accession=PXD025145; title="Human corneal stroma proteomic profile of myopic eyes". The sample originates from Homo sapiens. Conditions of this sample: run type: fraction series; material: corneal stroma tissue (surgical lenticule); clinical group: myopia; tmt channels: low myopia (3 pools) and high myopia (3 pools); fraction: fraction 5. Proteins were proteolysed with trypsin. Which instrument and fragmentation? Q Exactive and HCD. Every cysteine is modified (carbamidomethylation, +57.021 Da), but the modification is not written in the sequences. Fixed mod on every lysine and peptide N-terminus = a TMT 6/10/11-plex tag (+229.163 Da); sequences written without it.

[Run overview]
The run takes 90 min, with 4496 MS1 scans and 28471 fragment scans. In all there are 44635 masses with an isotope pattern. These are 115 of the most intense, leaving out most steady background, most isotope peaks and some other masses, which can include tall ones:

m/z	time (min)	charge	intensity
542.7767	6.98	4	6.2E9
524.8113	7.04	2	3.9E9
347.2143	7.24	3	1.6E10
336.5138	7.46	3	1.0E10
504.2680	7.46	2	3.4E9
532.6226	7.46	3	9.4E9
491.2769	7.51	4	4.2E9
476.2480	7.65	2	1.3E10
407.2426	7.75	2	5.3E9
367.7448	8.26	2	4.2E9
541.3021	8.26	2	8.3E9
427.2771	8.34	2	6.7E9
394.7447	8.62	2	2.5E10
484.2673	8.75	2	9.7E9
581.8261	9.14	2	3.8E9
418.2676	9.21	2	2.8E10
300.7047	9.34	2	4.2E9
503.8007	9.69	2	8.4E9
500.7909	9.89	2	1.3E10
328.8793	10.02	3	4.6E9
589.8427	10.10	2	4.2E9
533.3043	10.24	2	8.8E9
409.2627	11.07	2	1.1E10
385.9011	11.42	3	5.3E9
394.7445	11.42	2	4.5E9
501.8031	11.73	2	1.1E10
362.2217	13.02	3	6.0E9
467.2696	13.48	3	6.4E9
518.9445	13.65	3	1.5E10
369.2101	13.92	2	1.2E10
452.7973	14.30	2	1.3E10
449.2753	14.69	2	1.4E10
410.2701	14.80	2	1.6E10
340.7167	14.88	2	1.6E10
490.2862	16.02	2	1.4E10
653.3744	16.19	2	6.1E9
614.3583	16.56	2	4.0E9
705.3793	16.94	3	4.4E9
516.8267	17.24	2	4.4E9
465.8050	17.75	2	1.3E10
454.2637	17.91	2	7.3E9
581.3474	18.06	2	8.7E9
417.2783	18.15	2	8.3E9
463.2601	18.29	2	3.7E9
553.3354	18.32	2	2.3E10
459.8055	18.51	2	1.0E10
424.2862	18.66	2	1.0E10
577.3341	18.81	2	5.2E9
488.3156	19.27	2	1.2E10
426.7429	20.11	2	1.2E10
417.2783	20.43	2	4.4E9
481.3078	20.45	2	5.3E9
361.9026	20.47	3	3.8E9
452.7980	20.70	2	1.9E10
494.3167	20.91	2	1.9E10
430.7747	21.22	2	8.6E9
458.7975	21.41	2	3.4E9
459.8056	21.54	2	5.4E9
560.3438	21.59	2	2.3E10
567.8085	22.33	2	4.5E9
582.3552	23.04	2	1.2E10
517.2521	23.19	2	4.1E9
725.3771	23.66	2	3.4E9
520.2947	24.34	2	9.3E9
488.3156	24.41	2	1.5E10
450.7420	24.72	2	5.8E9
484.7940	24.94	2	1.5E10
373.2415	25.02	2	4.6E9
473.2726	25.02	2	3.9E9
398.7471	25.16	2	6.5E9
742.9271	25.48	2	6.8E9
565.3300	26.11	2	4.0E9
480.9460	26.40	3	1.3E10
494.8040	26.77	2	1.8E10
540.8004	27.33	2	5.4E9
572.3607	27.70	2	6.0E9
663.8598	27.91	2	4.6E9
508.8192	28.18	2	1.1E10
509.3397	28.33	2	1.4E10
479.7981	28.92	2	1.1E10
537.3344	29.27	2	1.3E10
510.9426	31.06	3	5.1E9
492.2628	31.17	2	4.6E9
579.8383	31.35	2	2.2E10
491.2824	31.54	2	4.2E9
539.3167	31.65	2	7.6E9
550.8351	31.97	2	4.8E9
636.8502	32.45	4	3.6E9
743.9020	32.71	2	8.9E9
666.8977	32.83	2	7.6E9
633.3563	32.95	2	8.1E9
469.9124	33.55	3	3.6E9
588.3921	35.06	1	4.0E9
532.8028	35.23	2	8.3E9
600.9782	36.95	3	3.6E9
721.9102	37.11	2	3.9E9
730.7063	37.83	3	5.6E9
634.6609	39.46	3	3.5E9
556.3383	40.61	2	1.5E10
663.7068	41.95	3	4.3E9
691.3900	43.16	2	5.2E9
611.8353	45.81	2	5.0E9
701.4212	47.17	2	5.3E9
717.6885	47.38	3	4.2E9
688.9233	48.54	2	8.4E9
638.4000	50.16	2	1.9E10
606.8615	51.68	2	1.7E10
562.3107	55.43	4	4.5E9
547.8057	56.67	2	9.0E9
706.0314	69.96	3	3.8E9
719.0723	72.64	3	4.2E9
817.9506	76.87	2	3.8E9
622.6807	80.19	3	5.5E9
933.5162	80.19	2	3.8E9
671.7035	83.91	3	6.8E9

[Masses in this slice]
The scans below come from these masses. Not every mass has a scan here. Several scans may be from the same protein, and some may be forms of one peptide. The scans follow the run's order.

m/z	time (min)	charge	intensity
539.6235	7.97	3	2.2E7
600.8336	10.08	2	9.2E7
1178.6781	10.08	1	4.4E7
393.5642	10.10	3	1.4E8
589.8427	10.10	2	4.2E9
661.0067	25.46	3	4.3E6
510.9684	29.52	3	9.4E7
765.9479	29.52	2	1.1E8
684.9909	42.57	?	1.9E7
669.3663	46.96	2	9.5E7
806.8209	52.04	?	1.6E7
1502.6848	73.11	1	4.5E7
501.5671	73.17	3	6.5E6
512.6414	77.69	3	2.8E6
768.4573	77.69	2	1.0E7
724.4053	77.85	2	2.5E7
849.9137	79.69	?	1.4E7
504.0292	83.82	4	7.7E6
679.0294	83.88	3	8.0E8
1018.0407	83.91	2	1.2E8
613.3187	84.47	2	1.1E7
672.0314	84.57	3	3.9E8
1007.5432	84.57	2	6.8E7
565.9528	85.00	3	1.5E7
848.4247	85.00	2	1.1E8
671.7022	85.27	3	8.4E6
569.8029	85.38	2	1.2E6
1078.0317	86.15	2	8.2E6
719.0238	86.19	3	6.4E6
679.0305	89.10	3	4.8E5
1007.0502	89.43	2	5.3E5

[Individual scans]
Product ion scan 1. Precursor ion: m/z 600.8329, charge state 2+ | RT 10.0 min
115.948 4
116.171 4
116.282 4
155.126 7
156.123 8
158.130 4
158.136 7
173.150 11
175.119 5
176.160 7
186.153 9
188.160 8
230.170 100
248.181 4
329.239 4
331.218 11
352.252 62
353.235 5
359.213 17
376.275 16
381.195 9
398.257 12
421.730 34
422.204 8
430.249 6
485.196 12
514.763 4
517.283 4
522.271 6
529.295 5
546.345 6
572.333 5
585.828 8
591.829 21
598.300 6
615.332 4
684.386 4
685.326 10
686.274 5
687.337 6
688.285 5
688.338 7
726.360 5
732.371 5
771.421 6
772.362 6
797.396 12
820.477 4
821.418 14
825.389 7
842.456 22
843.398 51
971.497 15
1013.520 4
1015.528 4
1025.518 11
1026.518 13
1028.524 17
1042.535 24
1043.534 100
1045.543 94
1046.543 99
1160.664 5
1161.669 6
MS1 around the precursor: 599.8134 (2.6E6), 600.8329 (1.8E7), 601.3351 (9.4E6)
Top hit: not identified

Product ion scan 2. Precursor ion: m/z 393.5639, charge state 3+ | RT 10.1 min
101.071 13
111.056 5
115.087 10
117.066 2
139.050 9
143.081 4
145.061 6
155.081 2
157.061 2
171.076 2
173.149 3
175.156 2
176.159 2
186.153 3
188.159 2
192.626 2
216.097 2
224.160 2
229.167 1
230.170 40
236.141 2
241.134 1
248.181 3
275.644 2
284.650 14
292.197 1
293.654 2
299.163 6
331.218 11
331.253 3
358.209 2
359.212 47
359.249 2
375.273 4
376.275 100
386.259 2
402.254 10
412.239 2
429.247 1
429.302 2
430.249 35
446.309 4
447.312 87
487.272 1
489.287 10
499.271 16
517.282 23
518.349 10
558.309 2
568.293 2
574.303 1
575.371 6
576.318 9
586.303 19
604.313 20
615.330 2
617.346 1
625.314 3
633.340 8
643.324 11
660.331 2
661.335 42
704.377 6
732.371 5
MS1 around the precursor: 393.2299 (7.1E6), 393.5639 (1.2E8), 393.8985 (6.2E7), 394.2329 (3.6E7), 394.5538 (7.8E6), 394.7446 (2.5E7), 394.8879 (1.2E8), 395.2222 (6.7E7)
Top hit: EASSGAAK
Estimated confidence: 0.99
Fragment assignments: AA-CO internal at 115.087 | SG-CO internal at 117.066 | AA internal at 143.081 | SG internal at 145.061 | SGA internal at 216.097 | y2 2+ at 224.160 | cleaved tag at 230.170 | a1 at 331.218 | b1 at 359.212 | y1-NH3 at 359.249 | y1 at 376.275 | a2 at 402.254 | b2-H2O at 412.239 | y2-H2O at 429.302 | b2 at 430.249 | y2 at 447.312 | a3 at 489.287 | b3-H2O at 499.271 | b3 at 517.282 | y3 at 518.349 | y4 at 575.371 | a4 at 576.318 | b4-H2O at 586.303 | b4 at 604.313 | a5 at 633.340 | b5-H2O at 643.324 | b5 at 661.335 | a6 at 704.377 | b6 at 732.371

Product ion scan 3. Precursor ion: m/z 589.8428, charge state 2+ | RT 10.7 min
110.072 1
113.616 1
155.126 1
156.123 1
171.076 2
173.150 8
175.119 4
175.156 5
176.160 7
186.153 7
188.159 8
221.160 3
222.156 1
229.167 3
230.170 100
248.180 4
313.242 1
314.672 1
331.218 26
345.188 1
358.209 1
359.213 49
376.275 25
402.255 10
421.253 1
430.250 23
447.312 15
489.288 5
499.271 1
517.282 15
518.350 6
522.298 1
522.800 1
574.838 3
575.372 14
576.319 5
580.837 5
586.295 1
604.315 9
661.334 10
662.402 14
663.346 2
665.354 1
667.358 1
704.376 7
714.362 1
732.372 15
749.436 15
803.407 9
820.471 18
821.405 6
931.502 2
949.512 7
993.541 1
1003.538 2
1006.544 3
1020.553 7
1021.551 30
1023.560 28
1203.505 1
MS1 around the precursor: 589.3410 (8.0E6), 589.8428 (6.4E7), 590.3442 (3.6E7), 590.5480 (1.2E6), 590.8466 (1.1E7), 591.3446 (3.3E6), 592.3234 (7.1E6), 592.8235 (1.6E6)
The same neutral mass as scan 2, at another charge. Recurring here: scan 2's b3, b4, b5, b6, y1, y2, y3 and y4.
Top hit: EASSGAAK
Estimated confidence: 0.99
Fragment assignments: cleaved tag at 230.170 | a1 at 331.218 | b1 at 359.213 | y1 at 376.275 | a2 at 402.255 | b2 at 430.250 | y2 at 447.312 | a3 at 489.288 | b3-H2O at 499.271 | b3 at 517.282 | y3 at 518.350 | y4 at 575.372 | a4 at 576.319 | precursor-H2O 2+ at 580.837 | b4 at 604.315 | b5 at 661.334 | y5 at 662.402 | a6 at 704.376 | b6-H2O at 714.362 | b6 at 732.372 | y6 at 749.436 | b7 at 803.407 | y7 at 820.471

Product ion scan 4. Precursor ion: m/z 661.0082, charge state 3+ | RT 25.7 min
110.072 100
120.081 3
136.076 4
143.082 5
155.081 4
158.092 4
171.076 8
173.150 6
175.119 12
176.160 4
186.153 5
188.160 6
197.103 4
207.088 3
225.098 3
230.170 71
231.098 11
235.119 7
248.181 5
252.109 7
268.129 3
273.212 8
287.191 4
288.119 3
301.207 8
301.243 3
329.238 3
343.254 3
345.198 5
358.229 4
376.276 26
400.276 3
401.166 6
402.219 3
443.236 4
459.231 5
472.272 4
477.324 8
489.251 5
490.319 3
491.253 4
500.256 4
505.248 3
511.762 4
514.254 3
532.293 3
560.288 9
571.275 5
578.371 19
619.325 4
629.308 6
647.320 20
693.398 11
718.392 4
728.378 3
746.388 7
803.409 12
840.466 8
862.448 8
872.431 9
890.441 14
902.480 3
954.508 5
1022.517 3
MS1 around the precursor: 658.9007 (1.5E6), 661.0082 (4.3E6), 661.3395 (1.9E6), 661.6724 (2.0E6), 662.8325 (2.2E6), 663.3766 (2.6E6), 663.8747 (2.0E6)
Top hit: DGSASVGSHNFDTTK
Estimated confidence: 0.99
Fragment assignments: imm H at 110.072 | imm F at 120.081 | SH-CO internal at 197.103 | SH-H2O internal at 207.088 | SH internal at 225.098 | cleaved tag at 230.170 | HN internal at 252.109 | b1 at 345.198 | y1 at 376.276 | b2 at 402.219 | y2 at 477.324 | b3 at 489.251 | b9-H2O 2+ at 505.248 | b9 2+ at 514.254 | a4 at 532.293 | b4 at 560.288 | b10 2+ at 571.275 | y3 at 578.371 | a5 at 619.325 | b5-H2O at 629.308 | b5 at 647.320 | y4 at 693.398 | a6 at 718.392 | b6-H2O at 728.378 | b6 at 746.388 | b7 at 803.409 | y5 at 840.466 | a8 at 862.448 | b8-H2O at 872.431 | b8 at 890.441 | y6 at 954.508

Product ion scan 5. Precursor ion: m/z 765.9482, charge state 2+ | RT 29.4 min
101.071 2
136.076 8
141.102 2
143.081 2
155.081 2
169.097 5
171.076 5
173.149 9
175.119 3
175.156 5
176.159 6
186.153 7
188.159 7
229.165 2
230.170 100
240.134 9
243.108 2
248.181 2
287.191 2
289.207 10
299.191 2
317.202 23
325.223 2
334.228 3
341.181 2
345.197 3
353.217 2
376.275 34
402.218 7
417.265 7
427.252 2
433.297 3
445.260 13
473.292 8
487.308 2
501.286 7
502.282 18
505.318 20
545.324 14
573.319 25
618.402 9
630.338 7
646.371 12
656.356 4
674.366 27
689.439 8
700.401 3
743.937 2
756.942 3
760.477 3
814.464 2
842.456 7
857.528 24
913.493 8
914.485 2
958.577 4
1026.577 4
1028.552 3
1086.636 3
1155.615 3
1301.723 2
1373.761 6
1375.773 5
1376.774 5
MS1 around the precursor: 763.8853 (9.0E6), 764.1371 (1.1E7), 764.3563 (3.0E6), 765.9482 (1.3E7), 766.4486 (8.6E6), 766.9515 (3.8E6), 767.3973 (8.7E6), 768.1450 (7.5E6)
Top hit: SQGATPAAIEK
Estimated confidence: 0.99
Fragment assignments: imm Q at 101.071 | PA-CO internal at 141.102 | AA internal at 143.081 | PA internal at 169.097 | cleaved tag at 230.170 | PAA internal at 240.134 | a1 at 289.207 | b1 at 317.202 | ATPA internal at 341.181 | PAAI internal at 353.217 | y1 at 376.275 | a2 at 417.265 | b2-H2O at 427.252 | b2 at 445.260 | y2-H2O at 487.308 | b3 at 502.282 | y2 at 505.318 | a4 at 545.324 | b4 at 573.319 | y3 at 618.402 | a5 at 646.371 | b5-H2O at 656.356 | b5 at 674.366 | y4 at 689.439 | precursor-H2O 2+ at 756.942 | y5 at 760.477 | a7 at 814.464 | b7 at 842.456 | y6 at 857.528 | b8 at 913.493 | y7 at 958.577 | b9 at 1026.577 | y9 at 1086.636 | b10 at 1155.615

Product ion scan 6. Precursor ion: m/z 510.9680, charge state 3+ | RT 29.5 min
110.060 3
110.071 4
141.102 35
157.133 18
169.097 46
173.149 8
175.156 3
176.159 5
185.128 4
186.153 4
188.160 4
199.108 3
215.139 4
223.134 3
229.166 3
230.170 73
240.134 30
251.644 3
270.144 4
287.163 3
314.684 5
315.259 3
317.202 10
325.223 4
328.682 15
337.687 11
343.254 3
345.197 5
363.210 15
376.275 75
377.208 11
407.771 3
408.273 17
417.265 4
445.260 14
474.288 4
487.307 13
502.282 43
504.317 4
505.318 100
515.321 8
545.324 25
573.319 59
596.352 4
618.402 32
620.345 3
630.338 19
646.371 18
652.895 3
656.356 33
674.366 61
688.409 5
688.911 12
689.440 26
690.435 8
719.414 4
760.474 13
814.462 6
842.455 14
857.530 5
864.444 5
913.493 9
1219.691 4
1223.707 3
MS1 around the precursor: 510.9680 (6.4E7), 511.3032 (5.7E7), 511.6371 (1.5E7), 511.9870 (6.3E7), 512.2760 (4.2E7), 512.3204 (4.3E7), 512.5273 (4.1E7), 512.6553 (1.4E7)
The same neutral mass as scan 5, in a different charge state and at about the same time. Recurring here: that scan's b7, b8, y1, y2, y3, y4, y5 and y6.
Top hit: SQGATPAAIEK
Estimated confidence: 0.99
Fragment assignments: PA-CO internal at 141.102 | AI-CO internal at 157.133 | PA internal at 169.097 | AI internal at 185.128 | TP internal at 199.108 | cleaved tag at 230.170 | PAA internal at 240.134 | ATP internal at 270.144 | b1 at 317.202 | y1 at 376.275 | a2 at 417.265 | b2 at 445.260 | a3 at 474.288 | y2-H2O at 487.307 | b3 at 502.282 | y2 at 505.318 | a4 at 545.324 | b4 at 573.319 | y3 at 618.402 | a5 at 646.371 | b5-H2O at 656.356 | b5 at 674.366 | y4 at 689.440 | y5 at 760.474 | a7 at 814.462 | b7 at 842.455 | y6 at 857.530 | b8 at 913.493

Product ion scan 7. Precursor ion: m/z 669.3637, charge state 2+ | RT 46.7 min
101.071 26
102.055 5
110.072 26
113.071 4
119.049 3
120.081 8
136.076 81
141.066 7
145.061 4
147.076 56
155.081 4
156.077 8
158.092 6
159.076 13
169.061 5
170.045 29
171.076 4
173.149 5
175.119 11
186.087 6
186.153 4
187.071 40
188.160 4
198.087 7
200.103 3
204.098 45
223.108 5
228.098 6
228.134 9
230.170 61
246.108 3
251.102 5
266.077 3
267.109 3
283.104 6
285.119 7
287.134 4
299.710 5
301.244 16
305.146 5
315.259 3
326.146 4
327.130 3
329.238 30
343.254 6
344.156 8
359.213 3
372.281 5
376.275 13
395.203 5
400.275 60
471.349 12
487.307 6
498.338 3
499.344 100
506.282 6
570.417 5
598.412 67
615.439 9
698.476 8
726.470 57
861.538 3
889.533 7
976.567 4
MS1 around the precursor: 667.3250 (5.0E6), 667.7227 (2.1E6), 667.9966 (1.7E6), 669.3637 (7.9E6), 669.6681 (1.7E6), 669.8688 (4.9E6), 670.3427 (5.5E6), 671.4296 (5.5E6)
Top hit: VAVVQYSGTGQ
Estimated confidence: 0.99
Fragment assignments: imm Q at 101.071 | imm Y at 136.076 | GT-H2O internal at 141.066 | SG internal at 145.061 | y1 at 147.076 | GT internal at 159.076 | y2-H2O at 186.087 | y2-NH3 at 187.071 | y2 at 204.098 | YS-CO internal at 223.108 | SGT-H2O internal at 228.098 | VQ internal at 228.134 | cleaved tag at 230.170 | SGT internal at 246.108 | YS internal at 251.102 | y3-H2O at 287.134 | a1 at 301.244 | y3 at 305.146 | b1 at 329.238 | y4-H2O at 344.156 | a2 at 372.281 | b2 at 400.275 | a3 at 471.349 | b3 at 499.344 | a4 at 570.417 | b4 at 598.412 | a5 at 698.476 | b5 at 726.470 | a6 at 861.538 | b6 at 889.533 | b7 at 976.567

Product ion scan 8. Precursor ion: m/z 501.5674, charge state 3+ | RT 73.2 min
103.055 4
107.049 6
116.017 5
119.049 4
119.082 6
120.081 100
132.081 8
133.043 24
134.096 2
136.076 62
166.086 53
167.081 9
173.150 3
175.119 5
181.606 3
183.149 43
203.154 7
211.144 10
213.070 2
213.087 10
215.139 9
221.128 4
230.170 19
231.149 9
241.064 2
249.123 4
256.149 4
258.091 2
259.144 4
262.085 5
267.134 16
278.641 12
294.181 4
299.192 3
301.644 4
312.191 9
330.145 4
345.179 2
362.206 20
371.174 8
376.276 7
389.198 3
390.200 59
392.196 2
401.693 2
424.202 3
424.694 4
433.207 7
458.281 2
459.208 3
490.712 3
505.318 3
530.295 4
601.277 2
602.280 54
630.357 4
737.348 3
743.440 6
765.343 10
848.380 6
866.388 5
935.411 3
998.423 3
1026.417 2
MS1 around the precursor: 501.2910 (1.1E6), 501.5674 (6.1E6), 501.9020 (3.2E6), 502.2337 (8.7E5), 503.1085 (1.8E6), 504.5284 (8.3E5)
Top hit: CPDYTCPITF
Estimated confidence: 0.99
Fragment assignments: imm F at 120.081 | imm C(cam) at 133.043 | imm Y at 136.076 | y1 at 166.086 | PI-CO internal at 183.149 | PI internal at 211.144 | PD internal at 213.087 | IT internal at 215.139 | cleaved tag at 230.170 | y2-H2O at 249.123 | CP internal at 258.091 | TC internal at 262.085 | y2 at 267.134 | PIT-H2O internal at 294.181 | PIT internal at 312.191 | a1 at 362.206 | CPI internal at 371.174 | b1 at 390.200 | b3 at 602.280 | a4 at 737.348 | b4 at 765.343 | b5-H2O at 848.380 | b5 at 866.388 | y8-H2O at 998.423 | b6 at 1026.417

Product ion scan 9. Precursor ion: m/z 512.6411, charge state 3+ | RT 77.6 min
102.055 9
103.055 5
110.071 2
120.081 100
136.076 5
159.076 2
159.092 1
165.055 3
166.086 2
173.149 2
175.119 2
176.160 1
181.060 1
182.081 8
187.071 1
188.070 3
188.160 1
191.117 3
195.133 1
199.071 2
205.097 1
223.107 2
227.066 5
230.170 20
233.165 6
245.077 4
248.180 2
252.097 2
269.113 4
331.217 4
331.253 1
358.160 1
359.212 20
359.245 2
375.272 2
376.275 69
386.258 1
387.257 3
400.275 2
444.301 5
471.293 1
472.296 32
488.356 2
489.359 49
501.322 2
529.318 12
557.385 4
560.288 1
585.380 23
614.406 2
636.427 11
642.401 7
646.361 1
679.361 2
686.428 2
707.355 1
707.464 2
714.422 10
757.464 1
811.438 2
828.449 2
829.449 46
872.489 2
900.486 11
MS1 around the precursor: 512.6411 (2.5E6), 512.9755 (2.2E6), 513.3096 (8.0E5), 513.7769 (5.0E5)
Top hit: ELLEDAFLK
Estimated confidence: 0.99
Fragment assignments: imm E at 102.055 | imm F at 120.081 | DA-CO internal at 159.076 | DA internal at 187.071 | ED-H2O internal at 227.066 | cleaved tag at 230.170 | ED internal at 245.077 | a1 at 331.217 | LED internal at 358.160 | b1 at 359.212 | y1-NH3 at 359.245 | y1 at 376.275 | a2 at 444.301 | b2 at 472.296 | y2 at 489.359 | a3 at 557.385 | b3 at 585.380 | y3 at 636.427 | a4 at 686.428 | y4 at 707.464 | b4 at 714.422 | b5-H2O at 811.438 | b5 at 829.449 | a6 at 872.489 | b6 at 900.486

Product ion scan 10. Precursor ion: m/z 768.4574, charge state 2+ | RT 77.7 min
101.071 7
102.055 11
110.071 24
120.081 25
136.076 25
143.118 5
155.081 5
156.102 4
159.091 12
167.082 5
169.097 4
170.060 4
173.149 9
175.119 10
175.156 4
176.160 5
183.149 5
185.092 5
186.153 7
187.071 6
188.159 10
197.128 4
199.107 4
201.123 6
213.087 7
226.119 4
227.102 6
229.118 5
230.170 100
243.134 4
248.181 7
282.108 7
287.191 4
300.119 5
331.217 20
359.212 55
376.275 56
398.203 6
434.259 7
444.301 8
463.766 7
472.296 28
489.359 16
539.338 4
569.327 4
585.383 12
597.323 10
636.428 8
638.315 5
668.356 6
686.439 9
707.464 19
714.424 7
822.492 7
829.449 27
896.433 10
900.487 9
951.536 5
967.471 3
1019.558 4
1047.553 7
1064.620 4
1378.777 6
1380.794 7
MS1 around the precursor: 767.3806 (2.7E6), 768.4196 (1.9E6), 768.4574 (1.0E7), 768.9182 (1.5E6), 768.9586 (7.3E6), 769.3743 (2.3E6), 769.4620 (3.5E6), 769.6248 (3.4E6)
The same neutral mass as scan 9, at another charge and at about the same time. The peaks in common include scan 9's b3, b4, b5, b6, y1, y2, y3 and y4.
Top hit: ELLEDAFLK
Estimated confidence: 0.99
Fragment assignments: imm E at 102.055 | imm F at 120.081 | DA internal at 187.071 | cleaved tag at 230.170 | LE internal at 243.134 | a1 at 331.217 | b1 at 359.212 | y1 at 376.275 | a2 at 444.301 | b2 at 472.296 | y2 at 489.359 | b3 at 585.383 | y3 at 636.428 | y4 at 707.464 | b4 at 714.424 | y5 at 822.492 | b5 at 829.449 | b6 at 900.487 | y6 at 951.536 | a7 at 1019.558 | b7 at 1047.553 | y7 at 1064.620

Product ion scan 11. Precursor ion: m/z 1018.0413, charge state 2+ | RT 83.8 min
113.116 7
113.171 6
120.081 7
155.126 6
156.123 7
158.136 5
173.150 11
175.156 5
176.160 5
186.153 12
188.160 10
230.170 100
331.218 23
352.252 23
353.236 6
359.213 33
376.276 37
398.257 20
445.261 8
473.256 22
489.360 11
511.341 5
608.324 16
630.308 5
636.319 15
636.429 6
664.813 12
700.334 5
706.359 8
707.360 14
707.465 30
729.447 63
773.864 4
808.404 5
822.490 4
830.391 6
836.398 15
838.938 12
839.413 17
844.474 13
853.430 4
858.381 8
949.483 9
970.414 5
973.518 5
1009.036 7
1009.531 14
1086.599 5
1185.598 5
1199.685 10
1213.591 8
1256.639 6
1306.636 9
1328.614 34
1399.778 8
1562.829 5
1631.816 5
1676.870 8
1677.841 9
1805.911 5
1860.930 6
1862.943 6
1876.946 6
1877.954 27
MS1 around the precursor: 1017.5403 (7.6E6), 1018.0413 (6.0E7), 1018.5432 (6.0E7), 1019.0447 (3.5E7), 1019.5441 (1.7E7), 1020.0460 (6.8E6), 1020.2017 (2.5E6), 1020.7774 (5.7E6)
Relative to scan 9, the neutral mass is about 499.17 Da heavier. Shared peaks include that scan's b1, y1, y2, y3 and y4. Shifted by that mass: scan 9's b5 to 1328.614 (b9 here).
Top hit: ENYAELLEDAFLK with a sodium ion in place of a proton (+21.982 Da) (unlocalised)
Estimated confidence: 0.90
Fragment assignments: imm F at 120.081 | cleaved tag at 230.170 | a1 at 331.218 | b1 at 359.213 | y1 at 376.276 | a2 at 445.261 | b2 at 473.256 | y2 at 489.360 | a3 at 608.324 | b3 at 636.319 | y3 at 636.429 | b4 at 707.360 | y4 at 707.465 | a5 at 808.404 | b5 at 836.398 | y12 2+ at 838.938 | y5 at 844.474 | b6 at 949.483 | y6 at 973.518 | precursor-H2O 2+ at 1009.036 | precursor-NH3 2+ at 1009.531 | y7 at 1086.599 | y8 at 1199.685 | b9 at 1328.614 | y11 at 1562.829 | y12 at 1676.870

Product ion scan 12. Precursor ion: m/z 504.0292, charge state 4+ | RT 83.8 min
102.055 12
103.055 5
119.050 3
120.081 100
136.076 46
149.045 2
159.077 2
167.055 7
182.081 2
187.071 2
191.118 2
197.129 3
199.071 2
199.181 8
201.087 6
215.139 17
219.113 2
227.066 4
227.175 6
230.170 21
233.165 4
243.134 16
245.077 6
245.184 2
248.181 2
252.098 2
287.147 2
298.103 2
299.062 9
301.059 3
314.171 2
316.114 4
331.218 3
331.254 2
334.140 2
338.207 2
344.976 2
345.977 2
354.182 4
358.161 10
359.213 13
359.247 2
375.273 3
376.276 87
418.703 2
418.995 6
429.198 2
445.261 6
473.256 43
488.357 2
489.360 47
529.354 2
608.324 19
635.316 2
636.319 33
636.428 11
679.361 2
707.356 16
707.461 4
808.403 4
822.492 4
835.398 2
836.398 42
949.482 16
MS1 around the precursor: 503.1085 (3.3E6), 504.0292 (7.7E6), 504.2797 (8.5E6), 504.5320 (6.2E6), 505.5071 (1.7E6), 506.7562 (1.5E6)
Relative to scan 11, the neutral mass is about 21.98 Da lighter. Recurring here: scan 11's b3, b4, b5, b6, y1, y2, y3 and y4. Shifted by that mass: scan 11's y5 to 822.492.
Top hit: ENYAELLEDAFLK
Estimated confidence: 0.99
Fragment assignments: imm E at 102.055 | imm F at 120.081 | imm Y at 136.076 | DA-CO internal at 159.077 | DA internal at 187.071 | AF-CO internal at 191.118 | LL-CO internal at 199.181 | AE internal at 201.087 | EL-CO internal at 215.139 | AF internal at 219.113 | ED-H2O internal at 227.066 | LL internal at 227.175 | cleaved tag at 230.170 | EL internal at 243.134 | ED internal at 245.077 | y2 2+ at 245.184 | EDA-H2O internal at 298.103 | AEL internal at 314.171 | EDA internal at 316.114 | a1 at 331.218 | DAF internal at 334.140 | LED internal at 358.161 | b1 at 359.213 | y1-NH3 at 359.247 | y1 at 376.276 | LEDA internal at 429.198 | a2 at 445.261 | b2 at 473.256 | y2 at 489.360 | a3 at 608.324 | b3 at 636.319 | y3 at 636.428 | a4 at 679.361 | b4 at 707.356 | y4 at 707.461 | a5 at 808.403 | y5 at 822.492 | b5 at 836.398 | b6 at 949.482

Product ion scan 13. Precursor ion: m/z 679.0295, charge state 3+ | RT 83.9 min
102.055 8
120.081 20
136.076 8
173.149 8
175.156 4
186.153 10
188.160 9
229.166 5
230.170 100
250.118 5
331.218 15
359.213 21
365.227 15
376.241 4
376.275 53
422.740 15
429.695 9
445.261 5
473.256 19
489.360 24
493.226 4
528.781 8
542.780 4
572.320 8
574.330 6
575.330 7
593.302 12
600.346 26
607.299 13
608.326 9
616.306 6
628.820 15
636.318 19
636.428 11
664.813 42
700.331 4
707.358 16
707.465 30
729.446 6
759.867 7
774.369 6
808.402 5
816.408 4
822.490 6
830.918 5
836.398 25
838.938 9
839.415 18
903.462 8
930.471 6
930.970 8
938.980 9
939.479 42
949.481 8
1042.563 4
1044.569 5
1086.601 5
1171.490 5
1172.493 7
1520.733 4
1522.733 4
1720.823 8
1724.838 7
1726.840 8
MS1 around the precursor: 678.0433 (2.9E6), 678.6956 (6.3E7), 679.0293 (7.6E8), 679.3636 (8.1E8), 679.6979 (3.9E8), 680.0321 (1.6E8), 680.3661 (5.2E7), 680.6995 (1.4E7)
The same neutral mass as scan 11, in a different charge state and at about the same time. The peaks in common include scan 11's b5, b6, y1, y2, y3, y4, y7 and y12 2+.
Top hit: ENYAELLEDAFLK and a sodium ion in place of a proton (+21.982 Da), position not fixed by the fragments
Estimated confidence: 0.90
Fragment assignments: imm E at 102.055 | imm F at 120.081 | imm Y at 136.076 | cleaved tag at 230.170 | a1 at 331.218 | b1 at 359.213 | y1 at 376.275 | y5 2+ at 422.740 | a2 at 445.261 | b2 at 473.256 | y2 at 489.360 | LLED[Cation:Na] internal at 493.226 | y8 2+ at 600.346 | a3 at 608.326 | b3 at 636.318 | y3 at 636.428 | b4 at 707.358 | y4 at 707.465 | a5 at 808.402 | b5 at 836.398 | y12 2+ at 838.938 | b6 at 949.481 | y7 at 1086.601

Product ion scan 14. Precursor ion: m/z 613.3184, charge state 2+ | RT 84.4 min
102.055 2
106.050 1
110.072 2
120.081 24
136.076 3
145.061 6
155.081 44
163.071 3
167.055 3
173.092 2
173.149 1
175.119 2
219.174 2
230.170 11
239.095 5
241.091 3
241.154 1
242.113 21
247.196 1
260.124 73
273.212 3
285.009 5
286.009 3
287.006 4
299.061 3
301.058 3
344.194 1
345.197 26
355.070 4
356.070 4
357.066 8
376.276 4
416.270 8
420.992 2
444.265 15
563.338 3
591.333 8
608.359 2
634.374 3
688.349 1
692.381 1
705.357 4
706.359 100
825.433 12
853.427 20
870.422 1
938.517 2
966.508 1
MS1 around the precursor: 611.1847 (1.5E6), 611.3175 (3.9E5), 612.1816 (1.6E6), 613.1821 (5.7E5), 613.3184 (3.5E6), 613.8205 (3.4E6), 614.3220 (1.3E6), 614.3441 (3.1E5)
Top hit: DVFDFIPGS
Estimated confidence: 0.99
Fragment assignments: y1 at 106.050 | imm F at 120.081 | y2-H2O at 145.061 | PG internal at 155.081 | y2 at 163.071 | cleaved tag at 230.170 | y3-H2O at 242.113 | y3 at 260.124 | b1 at 345.197 | a2 at 416.270 | b2 at 444.265 | a3 at 563.338 | b3 at 591.333 | b4-H2O at 688.349 | b4 at 706.359 | a5 at 825.433 | b5 at 853.427 | a6 at 938.517 | b6 at 966.508

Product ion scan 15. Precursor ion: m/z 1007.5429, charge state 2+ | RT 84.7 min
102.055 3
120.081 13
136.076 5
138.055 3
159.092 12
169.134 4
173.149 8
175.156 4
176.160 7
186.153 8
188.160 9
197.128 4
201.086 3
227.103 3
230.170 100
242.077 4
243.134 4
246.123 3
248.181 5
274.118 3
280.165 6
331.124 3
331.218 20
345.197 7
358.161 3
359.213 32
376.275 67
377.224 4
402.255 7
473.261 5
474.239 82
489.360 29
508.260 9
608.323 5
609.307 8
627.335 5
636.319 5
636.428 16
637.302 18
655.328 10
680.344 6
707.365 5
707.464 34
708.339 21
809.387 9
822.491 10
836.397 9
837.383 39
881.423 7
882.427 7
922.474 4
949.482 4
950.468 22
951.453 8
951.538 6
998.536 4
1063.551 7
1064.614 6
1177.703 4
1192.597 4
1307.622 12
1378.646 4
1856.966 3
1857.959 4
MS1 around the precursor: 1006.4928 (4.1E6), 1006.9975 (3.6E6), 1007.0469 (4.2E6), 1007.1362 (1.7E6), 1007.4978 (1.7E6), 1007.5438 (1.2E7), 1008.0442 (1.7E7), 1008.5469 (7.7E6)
Compared with scan 12, this peptide measures about 0.98 Da heavier. Recurring here: scan 12's b1, y1, y2, y3, y4 and y5. Moved by the same mass: that scan's b2 to 474.239, b3 to 637.302, b4 to 708.339, b5 to 837.383, b6 to 950.468.
Top hit: EN[Deamidated]YAELLEDAFLK
Estimated confidence: 0.99
Fragment assignments: imm E at 102.055 | imm F at 120.081 | imm Y at 136.076 | AE internal at 201.086 | cleaved tag at 230.170 | EL internal at 243.134 | a1 at 331.218 | LED internal at 358.161 | b1 at 359.213 | y1 at 376.275 | b2 at 474.239 | y2 at 489.360 | a3 at 609.307 | y3 at 636.428 | b3 at 637.302 | a4 at 680.344 | y4 at 707.464 | b4 at 708.339 | a5 at 809.387 | y5 at 822.491 | b5 at 837.383 | a6 at 922.474 | b6 at 950.468 | y6 at 951.538 | precursor-H2O 2+ at 998.536 | b7 at 1063.551 | y7 at 1064.614 | y8 at 1177.703 | b8 at 1192.597 | b9 at 1307.622 | b10 at 1378.646

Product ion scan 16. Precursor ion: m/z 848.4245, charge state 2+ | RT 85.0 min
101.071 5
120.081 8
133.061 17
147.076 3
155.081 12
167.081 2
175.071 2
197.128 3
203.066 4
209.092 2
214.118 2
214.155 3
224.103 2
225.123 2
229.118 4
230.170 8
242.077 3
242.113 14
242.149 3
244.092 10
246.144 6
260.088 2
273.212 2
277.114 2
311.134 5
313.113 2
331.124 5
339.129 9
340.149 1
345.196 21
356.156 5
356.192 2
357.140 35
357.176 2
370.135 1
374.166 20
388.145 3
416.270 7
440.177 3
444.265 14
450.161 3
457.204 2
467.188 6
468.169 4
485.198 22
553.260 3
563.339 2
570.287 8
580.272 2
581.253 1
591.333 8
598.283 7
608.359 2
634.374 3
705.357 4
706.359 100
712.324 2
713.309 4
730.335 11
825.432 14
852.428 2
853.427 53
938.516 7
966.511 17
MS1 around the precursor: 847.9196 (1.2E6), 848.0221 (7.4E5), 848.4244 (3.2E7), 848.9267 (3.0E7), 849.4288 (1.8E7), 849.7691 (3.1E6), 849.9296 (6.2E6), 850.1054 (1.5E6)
Relative to scan 14, this peptide measures about 470.21 Da heavier. Shared peaks include that scan's b1, b2, b3, b4, b5 and b6. Shifted by that mass: scan 14's y3 to 730.335 (y7 here).
Top hit: DVFDFIPGSDQLN
Estimated confidence: 0.99
Fragment assignments: imm Q at 101.071 | imm F at 120.081 | y1 at 133.061 | PG internal at 155.081 | SD-CO internal at 175.071 | SD internal at 203.066 | QL-CO internal at 214.155 | PGS-H2O internal at 224.103 | y2-NH3 at 229.118 | cleaved tag at 230.170 | GSD-H2O internal at 242.077 | PGS internal at 242.113 | QL internal at 242.149 | DQ internal at 244.092 | y2 at 246.144 | GSD internal at 260.088 | SDQ-H2O internal at 313.113 | SDQ internal at 331.124 | b1 at 345.196 | y3-H2O at 356.192 | PGSD internal at 357.140 | y3-NH3 at 357.176 | GSDQ internal at 388.145 | a2 at 416.270 | b2 at 444.265 | PGSDQ internal at 485.198 | a3 at 563.339 | b3 at 591.333 | PGSDQL internal at 598.283 | b4 at 706.359 | y7-H2O at 712.324 | y7-NH3 at 713.309 | y7 at 730.335 | a5 at 825.432 | b5 at 853.427 | a6 at 938.516 | b6 at 966.511

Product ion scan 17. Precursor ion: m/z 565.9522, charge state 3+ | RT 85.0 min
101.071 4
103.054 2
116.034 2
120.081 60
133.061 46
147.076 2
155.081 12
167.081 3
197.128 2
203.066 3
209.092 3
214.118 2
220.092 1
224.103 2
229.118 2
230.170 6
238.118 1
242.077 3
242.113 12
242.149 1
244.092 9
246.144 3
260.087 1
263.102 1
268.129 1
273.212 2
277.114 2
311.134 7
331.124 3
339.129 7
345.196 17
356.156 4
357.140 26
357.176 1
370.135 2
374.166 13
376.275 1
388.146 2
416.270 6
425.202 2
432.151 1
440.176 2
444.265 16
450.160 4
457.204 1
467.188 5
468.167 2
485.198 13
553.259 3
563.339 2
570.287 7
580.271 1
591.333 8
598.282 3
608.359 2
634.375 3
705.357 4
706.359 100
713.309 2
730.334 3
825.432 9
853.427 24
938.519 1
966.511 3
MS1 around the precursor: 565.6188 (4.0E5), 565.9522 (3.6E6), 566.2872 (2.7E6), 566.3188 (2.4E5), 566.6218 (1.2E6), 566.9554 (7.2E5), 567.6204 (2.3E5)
The same neutral mass as scan 16, in a different charge state and at about the same time. Shared peaks include scan 16's b2, b3, b4, b5, b6, y1, y2 and y7.
Top hit: DVFDFIPGSDQLN
Estimated confidence: 0.99
Fragment assignments: imm Q at 101.071 | y1-NH3 at 116.034 | imm F at 120.081 | y1 at 133.061 | PG internal at 155.081 | SD internal at 203.066 | PGS-H2O internal at 224.103 | y2-NH3 at 229.118 | cleaved tag at 230.170 | GSD-H2O internal at 242.077 | PGS internal at 242.113 | QL internal at 242.149 | DQ internal at 244.092 | y2 at 246.144 | GSD internal at 260.087 | FD internal at 263.102 | SDQ internal at 331.124 | b1 at 345.196 | PGSD internal at 357.140 | y3-NH3 at 357.176 | GSDQ internal at 388.146 | a2 at 416.270 | b2 at 444.265 | PGSDQ internal at 485.198 | a3 at 563.339 | b3 at 591.333 | PGSDQL internal at 598.282 | b4 at 706.359 | y7-NH3 at 713.309 | y7 at 730.334 | a5 at 825.432 | b5 at 853.427 | a6 at 938.519 | b6 at 966.511

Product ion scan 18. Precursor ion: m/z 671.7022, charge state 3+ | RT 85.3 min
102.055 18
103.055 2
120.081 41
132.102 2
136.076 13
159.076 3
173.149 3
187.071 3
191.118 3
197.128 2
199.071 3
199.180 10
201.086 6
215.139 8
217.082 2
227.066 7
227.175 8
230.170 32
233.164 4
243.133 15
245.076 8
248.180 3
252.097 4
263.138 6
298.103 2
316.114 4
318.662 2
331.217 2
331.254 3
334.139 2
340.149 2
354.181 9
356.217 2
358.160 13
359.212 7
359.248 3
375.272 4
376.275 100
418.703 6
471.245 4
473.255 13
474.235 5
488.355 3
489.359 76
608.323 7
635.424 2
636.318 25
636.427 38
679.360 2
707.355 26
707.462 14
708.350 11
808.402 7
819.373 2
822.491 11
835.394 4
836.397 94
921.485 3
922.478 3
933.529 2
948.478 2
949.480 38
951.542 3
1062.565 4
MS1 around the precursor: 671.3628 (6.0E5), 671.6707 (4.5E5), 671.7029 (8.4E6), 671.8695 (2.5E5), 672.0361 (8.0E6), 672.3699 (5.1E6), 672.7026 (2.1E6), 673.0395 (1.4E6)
The same neutral mass as scan 12, at another charge. Recurring here: that scan's b4, b5, b6, y1, y2, y3, y4 and y5.
Top hit: ENYAELLEDAFLK
Estimated confidence: 0.99
Fragment assignments: imm E at 102.055 | imm F at 120.081 | imm Y at 136.076 | DA-CO internal at 159.076 | DA internal at 187.071 | LL-CO internal at 199.180 | AE internal at 201.086 | EL-CO internal at 215.139 | ED-CO internal at 217.082 | ED-H2O internal at 227.066 | LL internal at 227.175 | cleaved tag at 230.170 | EL internal at 243.133 | ED internal at 245.076 | EDA-H2O internal at 298.103 | EDA internal at 316.114 | a1 at 331.217 | DAF internal at 334.139 | LED-H2O internal at 340.149 | ELL internal at 356.217 | LED internal at 358.160 | b1 at 359.212 | y1-NH3 at 359.248 | y1 at 376.275 | LLED internal at 471.245 | b2 at 473.255 | y2 at 489.359 | a3 at 608.323 | b3 at 636.318 | y3 at 636.427 | a4 at 679.360 | b4 at 707.355 | y4 at 707.462 | a5 at 808.402 | b5-NH3 at 819.373 | y5 at 822.491 | b5 at 836.397 | a6 at 921.485 | y6-H2O at 933.529 | b6 at 949.480 | y6 at 951.542 | b7 at 1062.565

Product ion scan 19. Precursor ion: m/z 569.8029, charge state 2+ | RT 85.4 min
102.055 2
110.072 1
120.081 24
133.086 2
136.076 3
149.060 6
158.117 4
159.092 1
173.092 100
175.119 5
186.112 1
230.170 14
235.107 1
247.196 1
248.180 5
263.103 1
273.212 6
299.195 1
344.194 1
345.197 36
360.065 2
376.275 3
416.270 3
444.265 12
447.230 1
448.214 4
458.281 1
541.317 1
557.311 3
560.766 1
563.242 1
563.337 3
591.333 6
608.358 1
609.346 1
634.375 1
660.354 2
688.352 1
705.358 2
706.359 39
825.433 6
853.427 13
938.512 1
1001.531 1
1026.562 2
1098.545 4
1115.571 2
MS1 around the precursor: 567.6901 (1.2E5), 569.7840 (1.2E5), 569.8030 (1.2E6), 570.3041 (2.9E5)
Relative to scan 14, the neutral mass is about 87.03 Da lighter. Recurring here: that scan's b1, b2, b3, b4 and b5. Shifted by that mass: scan 14's y3 to 173.092 (y2 here).
Top hit: DVFDFIPG
Estimated confidence: 0.98
Fragment assignments: imm F at 120.081 | y2 at 173.092 | cleaved tag at 230.170 | FD-CO internal at 235.107 | FD internal at 263.103 | b1 at 345.197 | a2 at 416.270 | b2 at 444.265 | a3 at 563.337 | b3 at 591.333 | b4-H2O at 688.352 | b4 at 706.359 | a5 at 825.433 | b5 at 853.427

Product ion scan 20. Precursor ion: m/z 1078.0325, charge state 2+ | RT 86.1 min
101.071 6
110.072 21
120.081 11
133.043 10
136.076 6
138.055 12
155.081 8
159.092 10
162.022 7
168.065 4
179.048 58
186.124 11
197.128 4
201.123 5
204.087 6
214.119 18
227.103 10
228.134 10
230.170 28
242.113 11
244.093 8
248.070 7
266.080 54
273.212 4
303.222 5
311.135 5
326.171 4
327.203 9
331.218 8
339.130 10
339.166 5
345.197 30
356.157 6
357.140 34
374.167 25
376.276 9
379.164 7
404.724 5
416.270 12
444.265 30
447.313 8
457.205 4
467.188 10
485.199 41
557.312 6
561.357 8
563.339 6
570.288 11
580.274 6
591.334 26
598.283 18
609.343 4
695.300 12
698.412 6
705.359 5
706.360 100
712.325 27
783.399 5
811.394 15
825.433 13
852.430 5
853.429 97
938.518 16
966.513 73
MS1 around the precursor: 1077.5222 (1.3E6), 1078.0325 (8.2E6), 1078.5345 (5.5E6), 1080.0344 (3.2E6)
Against scan 17, this peptide measures about 459.22 Da heavier. Recurring here: that scan's b1, b2, b3, b4, b5 and b6. Moved by the same mass: that scan's y2 to 705.359 (y6 here).
Top hit: DVFDFIPGSDQLNVISC
Estimated confidence: 0.99
Fragment assignments: imm Q at 101.071 | imm F at 120.081 | imm C(cam) at 133.043 | PG internal at 155.081 | y1 at 179.048 | NV-CO internal at 186.124 | IS internal at 201.123 | NV internal at 214.119 | LN internal at 228.134 | cleaved tag at 230.170 | PGS internal at 242.113 | DQ internal at 244.093 | y2-H2O at 248.070 | y2 at 266.080 | LNV internal at 327.203 | b1 at 345.197 | PGSD internal at 357.140 | y3 at 379.164 | a2 at 416.270 | b2 at 444.265 | PGSDQ internal at 485.199 | a3 at 563.339 | b3 at 591.334 | PGSDQL internal at 598.283 | y6 at 705.359 | b4 at 706.360 | a5 at 825.433 | b5 at 853.429 | a6 at 938.518 | b6 at 966.513

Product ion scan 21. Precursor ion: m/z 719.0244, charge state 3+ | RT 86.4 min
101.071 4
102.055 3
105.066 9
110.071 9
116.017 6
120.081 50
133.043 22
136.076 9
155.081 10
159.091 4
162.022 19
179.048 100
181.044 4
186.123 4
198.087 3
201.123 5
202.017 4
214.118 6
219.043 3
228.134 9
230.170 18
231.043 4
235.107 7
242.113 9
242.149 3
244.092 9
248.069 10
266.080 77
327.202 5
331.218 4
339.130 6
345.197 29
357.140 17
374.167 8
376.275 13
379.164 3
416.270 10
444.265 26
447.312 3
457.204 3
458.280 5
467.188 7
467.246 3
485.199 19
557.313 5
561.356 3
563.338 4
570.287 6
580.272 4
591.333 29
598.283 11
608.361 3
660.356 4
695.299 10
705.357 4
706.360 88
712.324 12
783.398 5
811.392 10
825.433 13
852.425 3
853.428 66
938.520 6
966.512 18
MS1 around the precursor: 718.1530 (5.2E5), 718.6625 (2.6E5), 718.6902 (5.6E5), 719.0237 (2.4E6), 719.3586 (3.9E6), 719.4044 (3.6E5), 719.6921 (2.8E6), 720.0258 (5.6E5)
The same neutral mass as scan 20, in a different charge state and at about the same time. The peaks in common include scan 20's b3, b4, b5, b6, y1, y2, y3 and y6.
Top hit: DVFDFIPGSDQLNVISC
Estimated confidence: 0.99
Fragment assignments: imm Q at 101.071 | imm F at 120.081 | imm C(cam) at 133.043 | PG internal at 155.081 | y1 at 179.048 | NV-CO internal at 186.123 | IS internal at 201.123 | NV internal at 214.118 | LN internal at 228.134 | cleaved tag at 230.170 | PGS internal at 242.113 | QL internal at 242.149 | DQ internal at 244.092 | y2-H2O at 248.069 | y2 at 266.080 | LNV internal at 327.202 | b1 at 345.197 | PGSD internal at 357.140 | y3 at 379.164 | a2 at 416.270 | b2 at 444.265 | PGSDQ internal at 485.199 | a3 at 563.338 | b3 at 591.333 | PGSDQL internal at 598.283 | y6 at 705.357 | b4 at 706.360 | a5 at 825.433 | b5 at 853.428 | a6 at 938.520 | b6 at 966.512

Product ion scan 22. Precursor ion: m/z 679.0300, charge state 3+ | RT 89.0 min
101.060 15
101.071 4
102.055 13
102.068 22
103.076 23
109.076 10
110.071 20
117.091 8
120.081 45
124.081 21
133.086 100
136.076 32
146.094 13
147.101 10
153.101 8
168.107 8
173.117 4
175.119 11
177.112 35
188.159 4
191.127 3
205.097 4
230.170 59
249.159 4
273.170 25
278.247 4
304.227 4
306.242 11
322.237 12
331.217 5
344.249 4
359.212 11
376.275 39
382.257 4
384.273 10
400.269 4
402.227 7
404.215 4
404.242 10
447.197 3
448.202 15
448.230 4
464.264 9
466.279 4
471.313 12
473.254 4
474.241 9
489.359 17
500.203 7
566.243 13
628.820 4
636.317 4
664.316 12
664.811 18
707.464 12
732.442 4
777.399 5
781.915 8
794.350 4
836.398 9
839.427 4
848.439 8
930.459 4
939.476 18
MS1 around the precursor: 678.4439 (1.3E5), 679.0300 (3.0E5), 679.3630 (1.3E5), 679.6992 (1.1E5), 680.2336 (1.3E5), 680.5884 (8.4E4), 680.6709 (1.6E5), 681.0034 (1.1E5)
The same neutral mass as scan 11, at another charge, but 5 min later. A modification may sit on another residue here, which would move the fragments between the two sites. Shared peaks include scan 11's b1, b2, b3, b5, y1, y2 and y4.
Top hit: ENYAELLEDAFLK and a sodium ion in place of a proton (+21.982 Da), position not fixed by the fragments
Estimated confidence: 0.90
Fragment assignments: imm E at 102.055 | imm F at 120.081 | imm Y at 136.076 | cleaved tag at 230.170 | a1 at 331.217 | b1 at 359.212 | y1 at 376.275 | b2 at 473.254 | y2 at 489.359 | b3 at 636.317 | y4 at 707.464 | y11 2+ at 781.915 | b5 at 836.398

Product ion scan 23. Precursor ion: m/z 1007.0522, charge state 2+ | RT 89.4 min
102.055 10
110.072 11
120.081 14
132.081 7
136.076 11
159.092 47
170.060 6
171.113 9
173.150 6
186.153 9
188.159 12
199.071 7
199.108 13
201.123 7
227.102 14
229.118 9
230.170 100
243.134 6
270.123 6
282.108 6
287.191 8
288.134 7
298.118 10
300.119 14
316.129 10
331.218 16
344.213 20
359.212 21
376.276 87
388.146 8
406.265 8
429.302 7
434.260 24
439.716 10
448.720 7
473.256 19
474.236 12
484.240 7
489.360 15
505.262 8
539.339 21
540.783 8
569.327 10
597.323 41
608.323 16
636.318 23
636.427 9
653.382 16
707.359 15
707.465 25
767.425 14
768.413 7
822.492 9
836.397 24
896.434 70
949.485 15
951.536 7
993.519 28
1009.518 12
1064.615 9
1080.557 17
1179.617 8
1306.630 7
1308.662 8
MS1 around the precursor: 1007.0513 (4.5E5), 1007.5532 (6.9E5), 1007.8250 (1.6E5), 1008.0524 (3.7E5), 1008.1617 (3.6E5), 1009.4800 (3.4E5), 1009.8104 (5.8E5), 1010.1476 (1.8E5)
The same neutral mass as scan 12, in a different charge state, but 6 min later. Recurring here: that scan's b4, b5, b6, y1, y2, y3, y4 and y5.
Top hit: ENYAELLEDAFLK
Estimated confidence: 0.99
Fragment assignments: imm E at 102.055 | imm F at 120.081 | imm Y at 136.076 | cleaved tag at 230.170 | a1 at 331.218 | b1 at 359.212 | y1 at 376.276 | b2 at 473.256 | y2 at 489.360 | a3 at 608.323 | b3 at 636.318 | y3 at 636.427 | b4 at 707.359 | y4 at 707.465 | y5 at 822.492 | b5 at 836.397 | b6 at 949.485 | y6 at 951.536 | y7 at 1064.615 | b9 at 1306.630

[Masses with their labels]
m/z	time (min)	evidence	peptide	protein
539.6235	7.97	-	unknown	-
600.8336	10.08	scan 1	unknown	-
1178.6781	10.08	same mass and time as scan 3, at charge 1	EASSGAAK	COL6A1
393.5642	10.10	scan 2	EASSGAAK	COL6A1
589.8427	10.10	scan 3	EASSGAAK	COL6A1
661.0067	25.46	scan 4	DGSASVGSHNFDTTK	COL6A1
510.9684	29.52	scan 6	SQGATPAAIEK	COL6A1
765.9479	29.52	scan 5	SQGATPAAIEK	COL6A1
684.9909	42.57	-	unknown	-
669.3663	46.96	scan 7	VAVVQYSGTGQ	COL6A1
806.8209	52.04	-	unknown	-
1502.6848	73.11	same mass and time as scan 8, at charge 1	CPDYTCPITF	COL6A1
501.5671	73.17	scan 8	CPDYTCPITF	COL6A1
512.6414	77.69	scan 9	ELLEDAFLK	COL6A1
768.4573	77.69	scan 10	ELLEDAFLK	COL6A1
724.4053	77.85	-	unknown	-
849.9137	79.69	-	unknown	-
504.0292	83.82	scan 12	ENYAELLEDAFLK	COL6A1
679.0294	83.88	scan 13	ENYAELLEDAFLK plus a sodium ion in place of a proton (+21.982 Da), site not determined	COL6A1
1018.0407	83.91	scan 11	ENYAELLEDAFLK and a sodium ion in place of a proton (+21.982 Da), position not fixed by the fragments	COL6A1
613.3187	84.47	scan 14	DVFDFIPGS	COL6A1
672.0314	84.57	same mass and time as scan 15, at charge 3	EN[Deamidated]YAELLEDAFLK	COL6A1
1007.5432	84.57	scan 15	EN[Deamidated]YAELLEDAFLK	COL6A1
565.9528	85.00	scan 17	DVFDFIPGSDQLN	COL6A1
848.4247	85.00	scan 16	DVFDFIPGSDQLN	COL6A1
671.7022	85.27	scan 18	ENYAELLEDAFLK	COL6A1
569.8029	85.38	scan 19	DVFDFIPG	COL6A1
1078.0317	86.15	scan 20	DVFDFIPGSDQLNVISC	COL6A1
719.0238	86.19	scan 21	DVFDFIPGSDQLNVISC	COL6A1
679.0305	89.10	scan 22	ENYAELLEDAFLK, carrying a sodium ion in place of a proton (+21.982 Da) at an undetermined site	COL6A1
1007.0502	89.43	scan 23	ENYAELLEDAFLK	COL6A1

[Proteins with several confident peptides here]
- Scans 2, 3, 4, 5, 6, 7, 8, 9, 10, 11, 12, 13, 14, 15, 16, 17, 18, 19, 20, 21, 22 and 23: 11 peptides of Collagen alpha-1(VI) chain (COL6A1, P12109). These scans cover residues 758-774, 791-803, 815-824, 835-849, 873-883, 929-936 and 947-957 of its 1028 residues.